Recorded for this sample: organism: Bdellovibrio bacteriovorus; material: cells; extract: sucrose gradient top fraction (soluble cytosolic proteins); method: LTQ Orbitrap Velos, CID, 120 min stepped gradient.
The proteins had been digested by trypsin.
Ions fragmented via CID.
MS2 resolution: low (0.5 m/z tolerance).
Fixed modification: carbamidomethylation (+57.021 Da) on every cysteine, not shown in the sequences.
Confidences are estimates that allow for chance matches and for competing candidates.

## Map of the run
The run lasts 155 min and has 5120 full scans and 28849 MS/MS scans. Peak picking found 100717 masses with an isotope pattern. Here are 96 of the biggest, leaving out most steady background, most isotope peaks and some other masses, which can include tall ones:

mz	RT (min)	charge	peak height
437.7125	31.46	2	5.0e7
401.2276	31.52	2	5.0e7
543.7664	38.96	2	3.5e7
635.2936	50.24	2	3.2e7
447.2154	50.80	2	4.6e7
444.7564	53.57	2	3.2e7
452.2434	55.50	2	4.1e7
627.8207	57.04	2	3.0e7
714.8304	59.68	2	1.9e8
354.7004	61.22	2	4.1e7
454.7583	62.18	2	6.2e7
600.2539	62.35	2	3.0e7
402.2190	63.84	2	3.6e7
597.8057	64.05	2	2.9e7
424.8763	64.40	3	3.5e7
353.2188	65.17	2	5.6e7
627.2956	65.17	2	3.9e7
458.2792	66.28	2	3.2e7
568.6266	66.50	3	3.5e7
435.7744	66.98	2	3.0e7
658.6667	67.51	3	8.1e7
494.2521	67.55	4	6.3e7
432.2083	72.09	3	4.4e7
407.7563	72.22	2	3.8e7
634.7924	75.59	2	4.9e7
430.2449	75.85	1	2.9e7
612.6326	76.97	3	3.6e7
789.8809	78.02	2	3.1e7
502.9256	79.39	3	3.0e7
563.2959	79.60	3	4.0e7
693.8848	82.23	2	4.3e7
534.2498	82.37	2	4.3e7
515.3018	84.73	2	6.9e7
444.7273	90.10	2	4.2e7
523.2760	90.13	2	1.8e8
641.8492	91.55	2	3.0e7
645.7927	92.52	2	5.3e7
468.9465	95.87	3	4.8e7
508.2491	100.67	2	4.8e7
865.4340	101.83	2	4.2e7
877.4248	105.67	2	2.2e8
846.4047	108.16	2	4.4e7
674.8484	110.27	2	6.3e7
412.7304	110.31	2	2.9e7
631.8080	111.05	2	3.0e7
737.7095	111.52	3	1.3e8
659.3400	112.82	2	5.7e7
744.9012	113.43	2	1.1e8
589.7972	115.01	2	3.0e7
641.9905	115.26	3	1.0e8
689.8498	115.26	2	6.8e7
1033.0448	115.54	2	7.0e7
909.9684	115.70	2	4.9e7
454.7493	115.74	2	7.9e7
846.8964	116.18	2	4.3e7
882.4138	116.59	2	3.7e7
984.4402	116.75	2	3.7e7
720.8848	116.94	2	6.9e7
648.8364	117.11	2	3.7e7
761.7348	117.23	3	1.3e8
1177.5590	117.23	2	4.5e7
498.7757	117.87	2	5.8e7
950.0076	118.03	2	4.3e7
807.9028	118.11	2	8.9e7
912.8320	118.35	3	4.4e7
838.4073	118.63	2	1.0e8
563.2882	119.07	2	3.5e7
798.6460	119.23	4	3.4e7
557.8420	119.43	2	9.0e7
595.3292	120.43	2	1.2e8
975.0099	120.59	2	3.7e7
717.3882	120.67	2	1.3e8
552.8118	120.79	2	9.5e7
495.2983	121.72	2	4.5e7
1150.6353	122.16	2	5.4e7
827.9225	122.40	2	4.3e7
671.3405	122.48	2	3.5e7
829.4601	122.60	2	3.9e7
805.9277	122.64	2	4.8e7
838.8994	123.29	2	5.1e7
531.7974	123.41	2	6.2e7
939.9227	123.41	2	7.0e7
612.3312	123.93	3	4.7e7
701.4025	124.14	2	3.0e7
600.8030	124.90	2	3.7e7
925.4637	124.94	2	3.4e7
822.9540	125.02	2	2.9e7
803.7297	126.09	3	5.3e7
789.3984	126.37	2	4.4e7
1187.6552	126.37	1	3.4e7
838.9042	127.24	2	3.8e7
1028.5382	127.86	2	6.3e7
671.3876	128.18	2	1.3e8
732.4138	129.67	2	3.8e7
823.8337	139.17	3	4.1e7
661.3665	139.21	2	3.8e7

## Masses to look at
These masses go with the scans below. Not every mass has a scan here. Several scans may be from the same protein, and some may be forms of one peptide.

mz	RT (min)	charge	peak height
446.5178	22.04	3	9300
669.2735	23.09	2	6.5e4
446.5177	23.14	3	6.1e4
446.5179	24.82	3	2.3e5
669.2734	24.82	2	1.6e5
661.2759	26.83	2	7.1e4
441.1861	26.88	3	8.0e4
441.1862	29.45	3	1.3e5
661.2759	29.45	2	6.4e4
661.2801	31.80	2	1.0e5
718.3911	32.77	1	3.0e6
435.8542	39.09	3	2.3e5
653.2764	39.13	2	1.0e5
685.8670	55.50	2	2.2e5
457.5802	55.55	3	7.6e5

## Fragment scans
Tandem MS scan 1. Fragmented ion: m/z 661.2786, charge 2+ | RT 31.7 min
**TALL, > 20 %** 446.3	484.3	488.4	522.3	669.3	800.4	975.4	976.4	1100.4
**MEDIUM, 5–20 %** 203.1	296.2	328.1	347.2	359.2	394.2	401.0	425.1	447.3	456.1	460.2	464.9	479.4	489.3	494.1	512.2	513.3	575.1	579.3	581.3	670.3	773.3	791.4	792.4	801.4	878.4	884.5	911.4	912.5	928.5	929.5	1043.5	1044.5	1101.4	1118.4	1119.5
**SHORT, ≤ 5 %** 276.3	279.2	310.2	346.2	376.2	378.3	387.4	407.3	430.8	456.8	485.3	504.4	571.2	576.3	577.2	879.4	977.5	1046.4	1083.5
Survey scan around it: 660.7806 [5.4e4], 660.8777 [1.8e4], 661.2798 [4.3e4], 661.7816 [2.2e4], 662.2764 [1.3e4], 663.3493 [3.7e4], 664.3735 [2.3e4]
Ion assignments: [(276.3, "y2"), (279.2, "b2"), (347.2, "y3"), (376.2, "b3-H2O"), (394.2, "b3"), (464.9, "y8^2"), (484.3, "y4"), (485.3, "y4+i"), (488.4, "b8^2"), (494.1, "a4"), (513.3, "y9-H2O^2"), (522.3, "b4 or y9^2"), (581.3, "y5-NH3"), (669.3, "y6"), (670.3, "y6+i"), (800.4, "y7"), (801.4, "y7+i"), (911.4, "y8-NH3"), (912.5, "y8-NH3+i"), (928.5, "y8"), (929.5, "y8+i"), (975.4, "b8"), (976.4, "b8+i"), (1043.5, "y9"), (1044.5, "y9+i"), (1046.4, "b9")]
Best match: M[Oxidation]MDQMANHATR
Match probability: 65%
Not ruled out: MM[Oxidation]DQMANHATR - 35%
Source protein: Putative sporulation protein R (Bd0231, Q6MR68)

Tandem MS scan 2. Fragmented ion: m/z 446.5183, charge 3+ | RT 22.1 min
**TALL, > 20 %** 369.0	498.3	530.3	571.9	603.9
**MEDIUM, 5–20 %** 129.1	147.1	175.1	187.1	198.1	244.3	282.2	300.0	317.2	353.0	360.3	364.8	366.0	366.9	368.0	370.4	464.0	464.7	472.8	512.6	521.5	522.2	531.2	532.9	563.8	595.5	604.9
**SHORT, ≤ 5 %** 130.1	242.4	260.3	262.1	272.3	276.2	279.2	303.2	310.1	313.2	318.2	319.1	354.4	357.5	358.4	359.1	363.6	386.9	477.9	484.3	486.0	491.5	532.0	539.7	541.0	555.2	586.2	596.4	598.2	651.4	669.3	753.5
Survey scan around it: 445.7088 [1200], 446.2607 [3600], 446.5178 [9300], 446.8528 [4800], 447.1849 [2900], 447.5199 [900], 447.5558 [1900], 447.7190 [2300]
Ion assignments: [(175.1, "y1"), (276.2, "y2"), (279.2, "b2"), (300.0, "y5^2"), (472.8, "y8^2"), (484.3, "y4"), (522.2, "b4"), (530.3, "y9^2"), (598.2, "y5"), (603.9, "y10^2")]
Best match: MM[Oxidation]DQM[Oxidation]ANHATR
Match probability: 60%
Not ruled out: M[Oxidation]MDQM[Oxidation]ANHATR - 40%
Source protein: Putative sporulation protein R (Bd0231, Q6MR68)

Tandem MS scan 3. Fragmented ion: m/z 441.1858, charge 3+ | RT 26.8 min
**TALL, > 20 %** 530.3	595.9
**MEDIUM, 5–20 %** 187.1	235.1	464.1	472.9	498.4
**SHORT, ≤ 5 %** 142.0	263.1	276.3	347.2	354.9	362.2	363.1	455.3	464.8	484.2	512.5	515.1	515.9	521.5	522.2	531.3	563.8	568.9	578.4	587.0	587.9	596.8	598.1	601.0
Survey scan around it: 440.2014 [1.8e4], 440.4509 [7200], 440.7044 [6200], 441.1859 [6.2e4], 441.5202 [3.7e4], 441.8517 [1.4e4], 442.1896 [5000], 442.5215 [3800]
Ion assignments: [(235.1, "a2"), (263.1, "b2"), (472.9, "y8^2"), (530.3, "y9^2"), (595.9, "y10^2")]
Best match: MMDQM[Oxidation]ANHATR
Match probability: 98%
Source protein: Putative sporulation protein R (Bd0231, Q6MR68)

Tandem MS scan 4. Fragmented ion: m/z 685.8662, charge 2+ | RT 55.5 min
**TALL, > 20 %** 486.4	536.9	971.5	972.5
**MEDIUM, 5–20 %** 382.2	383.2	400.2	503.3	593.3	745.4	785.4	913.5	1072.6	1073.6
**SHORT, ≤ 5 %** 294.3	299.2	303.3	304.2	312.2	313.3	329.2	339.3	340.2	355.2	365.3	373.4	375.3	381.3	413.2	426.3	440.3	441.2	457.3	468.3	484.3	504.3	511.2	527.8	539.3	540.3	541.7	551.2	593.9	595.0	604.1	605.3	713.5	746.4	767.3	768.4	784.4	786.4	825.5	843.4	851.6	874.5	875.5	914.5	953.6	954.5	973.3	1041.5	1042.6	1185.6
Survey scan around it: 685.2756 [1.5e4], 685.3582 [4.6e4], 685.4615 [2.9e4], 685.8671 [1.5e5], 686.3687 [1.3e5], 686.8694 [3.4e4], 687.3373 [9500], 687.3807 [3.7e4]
Ion assignments: [(299.2, "b3"), (303.3, "y2"), (382.2, "b4-H2O"), (400.2, "b4"), (486.4, "y8^2"), (503.3, "y4"), (536.9, "y9^2"), (593.3, "y10^2"), (745.4, "y6"), (746.4, "y6+i"), (874.5, "y7"), (875.5, "y7+i"), (953.6, "y8-H2O"), (971.5, "y8"), (972.5, "y8+i"), (1072.6, "y9"), (1073.6, "y9+i"), (1185.6, "y10")]
Best match: ANLTPELEAERK
Match probability: 99%
Source protein: Putative sporulation protein R (Bd0231, Q6MR68)

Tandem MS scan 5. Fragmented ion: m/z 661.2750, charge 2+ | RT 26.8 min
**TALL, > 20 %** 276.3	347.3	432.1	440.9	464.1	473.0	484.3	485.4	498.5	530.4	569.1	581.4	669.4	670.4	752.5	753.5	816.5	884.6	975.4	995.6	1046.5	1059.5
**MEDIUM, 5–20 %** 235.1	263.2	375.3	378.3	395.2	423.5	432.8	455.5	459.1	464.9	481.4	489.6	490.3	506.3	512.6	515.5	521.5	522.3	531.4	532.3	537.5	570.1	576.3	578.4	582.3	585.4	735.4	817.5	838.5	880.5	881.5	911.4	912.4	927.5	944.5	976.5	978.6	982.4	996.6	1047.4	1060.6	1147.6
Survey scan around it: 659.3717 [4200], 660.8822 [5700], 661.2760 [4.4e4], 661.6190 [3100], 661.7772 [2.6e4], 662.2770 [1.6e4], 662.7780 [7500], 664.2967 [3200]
The same neutral mass as scan 3, in a different charge state and at about the same time. Recurring here: scan 3's b2, y8^2 and y9^2.
Ion assignments: [(235.1, "a2"), (263.2, "b2"), (276.3, "y2"), (347.3, "y3"), (378.3, "b3"), (473.0, "y8^2"), (484.3, "y4"), (506.3, "b4"), (530.4, "y9^2"), (581.4, "y5-NH3"), (582.3, "y5-NH3+i"), (669.4, "y6"), (670.4, "y6+i"), (816.5, "y7"), (817.5, "y7+i"), (838.5, "b7"), (927.5, "y8-NH3"), (944.5, "y8"), (975.4, "b8"), (976.5, "b8+i"), (1046.5, "b9"), (1047.4, "b9+i"), (1059.5, "y9"), (1060.6, "y9+i"), (1147.6, "b10")]
Best match: MMDQM[Oxidation]ANHATR
Match probability: 99%
Source protein: Putative sporulation protein R (Bd0231, Q6MR68)

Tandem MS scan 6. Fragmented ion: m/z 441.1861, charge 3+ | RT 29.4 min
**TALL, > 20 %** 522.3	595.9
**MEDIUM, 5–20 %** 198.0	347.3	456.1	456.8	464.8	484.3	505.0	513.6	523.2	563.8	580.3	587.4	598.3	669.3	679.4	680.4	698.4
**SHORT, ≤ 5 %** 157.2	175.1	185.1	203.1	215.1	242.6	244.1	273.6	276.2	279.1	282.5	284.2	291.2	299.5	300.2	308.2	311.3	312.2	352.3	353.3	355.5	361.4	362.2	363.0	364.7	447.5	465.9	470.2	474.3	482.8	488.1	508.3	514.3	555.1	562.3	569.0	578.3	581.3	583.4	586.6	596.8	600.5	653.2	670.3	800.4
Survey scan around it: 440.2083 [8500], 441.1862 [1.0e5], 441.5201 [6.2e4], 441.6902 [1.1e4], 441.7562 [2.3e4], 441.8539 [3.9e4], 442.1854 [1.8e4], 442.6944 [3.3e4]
Same neutral mass as scan 5, at another charge, but 3 min later. A modification may sit on another residue here, which would move the fragments between the two sites. The peaks in common include scan 5's y2, y3, y4 and y6.
Ion assignments: [(175.1, "y1"), (198.0, "b3^2"), (276.2, "y2"), (279.1, "b2"), (347.3, "y3"), (456.1, "y8-H2O^2 or y8-NH3^2"), (464.8, "y8^2"), (484.3, "y4"), (522.3, "y9^2"), (580.3, "y5-H2O"), (595.9, "y10^2"), (598.3, "y5"), (653.2, "b5"), (669.3, "y6"), (670.3, "y6+i"), (800.4, "y7")]
Best match: MM[Oxidation]DQMANHATR
Match probability: 65%
Not ruled out: M[Oxidation]MDQMANHATR - 35%
Source protein: Putative sporulation protein R (Bd0231, Q6MR68)

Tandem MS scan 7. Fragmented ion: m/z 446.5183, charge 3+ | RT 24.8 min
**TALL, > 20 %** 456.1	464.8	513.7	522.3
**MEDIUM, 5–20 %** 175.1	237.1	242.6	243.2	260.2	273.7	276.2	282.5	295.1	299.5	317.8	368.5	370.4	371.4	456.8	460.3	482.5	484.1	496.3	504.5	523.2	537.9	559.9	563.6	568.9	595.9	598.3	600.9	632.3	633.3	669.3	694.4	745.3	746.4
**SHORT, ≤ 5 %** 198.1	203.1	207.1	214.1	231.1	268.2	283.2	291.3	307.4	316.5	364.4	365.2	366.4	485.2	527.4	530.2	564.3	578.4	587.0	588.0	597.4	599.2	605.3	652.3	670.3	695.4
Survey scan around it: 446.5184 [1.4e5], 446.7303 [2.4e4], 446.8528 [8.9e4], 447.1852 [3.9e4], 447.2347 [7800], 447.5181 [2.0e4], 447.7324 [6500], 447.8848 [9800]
Against scan 5, the neutral mass is about 16.00 Da heavier. Recurring here: that scan's y2, y4 and y6.
Ion assignments: [(175.1, "y1"), (276.2, "y2"), (295.1, "b2"), (299.5, "y5^2"), (464.8, "y8^2"), (484.1, "y4"), (485.2, "y4+i"), (496.3, "b8^2"), (522.3, "y9^2"), (595.9, "y10^2"), (598.3, "y5"), (599.2, "y5+i"), (669.3, "y6"), (670.3, "y6+i")]
Best match: M[Oxidation]M[Oxidation]DQMANHATR
Match probability: 98%
Source protein: Putative sporulation protein R (Bd0231, Q6MR68)

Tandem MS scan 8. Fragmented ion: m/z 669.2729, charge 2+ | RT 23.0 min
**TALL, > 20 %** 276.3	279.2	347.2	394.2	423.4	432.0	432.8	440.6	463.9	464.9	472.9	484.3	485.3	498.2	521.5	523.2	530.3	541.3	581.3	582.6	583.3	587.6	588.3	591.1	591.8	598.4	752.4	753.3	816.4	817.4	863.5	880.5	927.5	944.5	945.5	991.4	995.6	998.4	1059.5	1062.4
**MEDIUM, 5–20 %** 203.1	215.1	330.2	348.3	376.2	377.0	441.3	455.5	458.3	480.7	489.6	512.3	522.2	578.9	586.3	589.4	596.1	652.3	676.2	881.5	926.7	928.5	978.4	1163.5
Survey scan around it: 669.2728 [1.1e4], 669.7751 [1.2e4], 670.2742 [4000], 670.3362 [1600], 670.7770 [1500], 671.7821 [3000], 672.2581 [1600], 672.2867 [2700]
The same neutral mass as scan 7, at another charge, but 2 min earlier. A modification may sit on another residue here, which would move the fragments between the two sites. The peaks in common include scan 7's y2, y4 and y5.
Ion assignments: [(276.3, "y2"), (279.2, "b2"), (330.2, "y3-NH3"), (347.2, "y3"), (376.2, "b3-H2O"), (394.2, "b3"), (472.9, "y8^2"), (484.3, "y4"), (485.3, "y4+i"), (522.2, "b4"), (530.3, "y9^2"), (598.4, "y5"), (816.4, "y7"), (817.4, "y7+i"), (944.5, "y8"), (945.5, "y8+i"), (991.4, "b8"), (1059.5, "y9"), (1062.4, "b9"), (1163.5, "b10")]
Best match: M[Oxidation]MDQM[Oxidation]ANHATR
Match probability: 90%
Not ruled out: MM[Oxidation]DQM[Oxidation]ANHATR - 10%
Source protein: Putative sporulation protein R (Bd0231, Q6MR68)

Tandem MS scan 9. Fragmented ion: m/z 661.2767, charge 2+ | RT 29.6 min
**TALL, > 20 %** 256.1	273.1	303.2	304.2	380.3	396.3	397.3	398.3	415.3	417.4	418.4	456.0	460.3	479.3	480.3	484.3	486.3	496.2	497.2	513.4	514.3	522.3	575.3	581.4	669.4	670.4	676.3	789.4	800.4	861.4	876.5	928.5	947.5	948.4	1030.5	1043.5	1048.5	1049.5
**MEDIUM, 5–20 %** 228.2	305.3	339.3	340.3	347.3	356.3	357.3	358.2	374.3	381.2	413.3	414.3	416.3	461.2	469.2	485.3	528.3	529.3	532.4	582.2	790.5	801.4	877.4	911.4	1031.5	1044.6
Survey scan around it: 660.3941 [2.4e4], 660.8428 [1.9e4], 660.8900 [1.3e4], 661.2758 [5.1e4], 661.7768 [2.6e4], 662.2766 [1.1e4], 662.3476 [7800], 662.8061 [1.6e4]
Same precursor as scan 5, but 3 min later. A modification may sit on another residue here, which would move the fragments between the two sites. Recurring here: that scan's y3, y4 and y6.
Ion assignments: [(347.3, "y3"), (484.3, "y4"), (522.3, "y9^2 or b4"), (669.4, "y6"), (670.4, "y6+i"), (800.4, "y7"), (801.4, "y7+i"), (911.4, "y8-NH3"), (928.5, "y8"), (1043.5, "y9"), (1044.6, "y9+i")]
Best match: M[Oxidation]MDQMANHATR
Match probability: 75%
Not ruled out: MM[Oxidation]DQMANHATR - 25%
Source protein: Putative sporulation protein R (Bd0231, Q6MR68)

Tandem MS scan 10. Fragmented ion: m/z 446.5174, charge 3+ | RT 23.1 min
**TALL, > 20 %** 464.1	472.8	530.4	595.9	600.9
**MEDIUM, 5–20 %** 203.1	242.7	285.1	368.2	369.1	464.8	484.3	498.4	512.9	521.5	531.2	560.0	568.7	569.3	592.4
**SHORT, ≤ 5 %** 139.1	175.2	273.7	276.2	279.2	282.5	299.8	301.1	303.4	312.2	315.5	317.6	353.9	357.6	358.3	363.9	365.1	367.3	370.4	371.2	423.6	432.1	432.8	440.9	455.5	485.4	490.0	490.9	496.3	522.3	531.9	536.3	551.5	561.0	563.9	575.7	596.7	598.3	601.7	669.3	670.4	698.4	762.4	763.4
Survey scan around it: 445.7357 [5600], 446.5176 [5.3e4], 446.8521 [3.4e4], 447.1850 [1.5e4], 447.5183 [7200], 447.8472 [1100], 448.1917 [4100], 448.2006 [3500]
The same neutral mass as scan 8, at another charge and at about the same time. Recurring here: that scan's b2, b4, y2, y4, y5, y8^2 and y9^2.
Ion assignments: [(175.2, "y1"), (276.2, "y2"), (279.2, "b2"), (472.8, "y8^2"), (484.3, "y4"), (485.4, "y4+i"), (521.5, "y9-H2O^2"), (522.3, "b4"), (530.4, "y9^2"), (595.9, "y10^2"), (598.3, "y5")]
Best match: M[Oxidation]MDQM[Oxidation]ANHATR
Match probability: 90%
Not ruled out: MM[Oxidation]DQM[Oxidation]ANHATR - 10%
Source protein: Putative sporulation protein R (Bd0231, Q6MR68)

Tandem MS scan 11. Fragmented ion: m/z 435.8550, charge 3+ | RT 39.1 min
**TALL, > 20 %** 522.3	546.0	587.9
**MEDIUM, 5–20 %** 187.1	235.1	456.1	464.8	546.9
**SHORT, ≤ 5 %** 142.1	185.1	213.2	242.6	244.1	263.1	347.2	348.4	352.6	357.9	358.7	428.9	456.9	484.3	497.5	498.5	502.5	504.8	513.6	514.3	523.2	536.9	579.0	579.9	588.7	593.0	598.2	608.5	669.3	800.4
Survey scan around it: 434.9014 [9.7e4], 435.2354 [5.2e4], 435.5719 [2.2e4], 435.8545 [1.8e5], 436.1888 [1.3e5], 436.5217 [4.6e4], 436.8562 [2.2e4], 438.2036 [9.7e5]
Relative to scan 5, this peptide measures about 15.99 Da lighter. The peaks in common include that scan's b2, y3 and y6. Shifted by that mass, divided by the ion's charge: scan 5's y8^2 to 464.8, y9^2 to 522.3.
Ion assignments: [(235.1, "a2"), (263.1, "b2"), (347.2, "y3"), (464.8, "y8^2"), (522.3, "y9^2"), (587.9, "y10^2"), (598.2, "y5"), (669.3, "y6")]
Best match: MMDQMANHATR
Match probability: 99%
Source protein: Putative sporulation protein R (Bd0231, Q6MR68)

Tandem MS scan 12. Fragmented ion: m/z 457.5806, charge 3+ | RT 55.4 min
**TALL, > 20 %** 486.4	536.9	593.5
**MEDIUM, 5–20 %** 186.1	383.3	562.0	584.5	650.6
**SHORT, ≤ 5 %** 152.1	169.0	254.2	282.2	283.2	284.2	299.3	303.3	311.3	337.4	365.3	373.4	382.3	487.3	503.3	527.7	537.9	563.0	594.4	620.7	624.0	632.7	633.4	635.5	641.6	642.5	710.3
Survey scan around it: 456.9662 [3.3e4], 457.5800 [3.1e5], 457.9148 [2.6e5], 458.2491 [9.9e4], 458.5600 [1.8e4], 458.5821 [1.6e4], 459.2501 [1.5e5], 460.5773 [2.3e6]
Same neutral mass as scan 4, in a different charge state and at about the same time. The peaks in common include scan 4's b3, y8^2, y9^2 and y10^2.
Ion assignments: [(186.1, "b2"), (282.2, "b3-NH3"), (299.3, "b3"), (383.3, "b4-NH3"), (486.4, "y8^2"), (536.9, "y9^2"), (584.5, "y10-H2O^2"), (593.5, "y10^2"), (650.6, "y11^2")]
Best match: ANLTPELEAERK
Match probability: 99%
Source protein: Putative sporulation protein R (Bd0231, Q6MR68)

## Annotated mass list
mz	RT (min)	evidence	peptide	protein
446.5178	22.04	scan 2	MM[Oxidation]DQM[Oxidation]ANHATR (site uncertain)	Putative sporulation protein R (Q6MR68)
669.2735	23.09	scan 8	M[Oxidation]MDQM[Oxidation]ANHATR (site uncertain)	Putative sporulation protein R (Q6MR68)
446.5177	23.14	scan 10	M[Oxidation]MDQM[Oxidation]ANHATR (site uncertain)	Putative sporulation protein R (Q6MR68)
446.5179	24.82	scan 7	M[Oxidation]M[Oxidation]DQMANHATR	Putative sporulation protein R (Q6MR68)
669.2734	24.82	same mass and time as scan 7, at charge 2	M[Oxidation]M[Oxidation]DQMANHATR	Putative sporulation protein R (Q6MR68)
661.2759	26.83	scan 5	MMDQM[Oxidation]ANHATR	Putative sporulation protein R (Q6MR68)
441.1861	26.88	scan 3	MMDQM[Oxidation]ANHATR	Putative sporulation protein R (Q6MR68)
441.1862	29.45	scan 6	MM[Oxidation]DQMANHATR (site uncertain)	Putative sporulation protein R (Q6MR68)
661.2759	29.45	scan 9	M[Oxidation]MDQMANHATR (site uncertain)	Putative sporulation protein R (Q6MR68)
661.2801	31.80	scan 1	M[Oxidation]MDQMANHATR (site uncertain)	Putative sporulation protein R (Q6MR68)
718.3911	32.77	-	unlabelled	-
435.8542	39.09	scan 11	MMDQMANHATR	Putative sporulation protein R (Q6MR68)
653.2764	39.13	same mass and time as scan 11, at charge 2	MMDQMANHATR	Putative sporulation protein R (Q6MR68)
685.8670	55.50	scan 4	ANLTPELEAERK	Putative sporulation protein R (Q6MR68)
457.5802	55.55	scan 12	ANLTPELEAERK	Putative sporulation protein R (Q6MR68)

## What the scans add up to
- Scans 1, 2, 3, 4, 5, 6, 7, 8, 9, 10, 11 and 12: 2 peptides of Putative sporulation protein R (Bd0231, Q6MR68). These scans cover residues 2-13 and 125-135 of its 509 residues.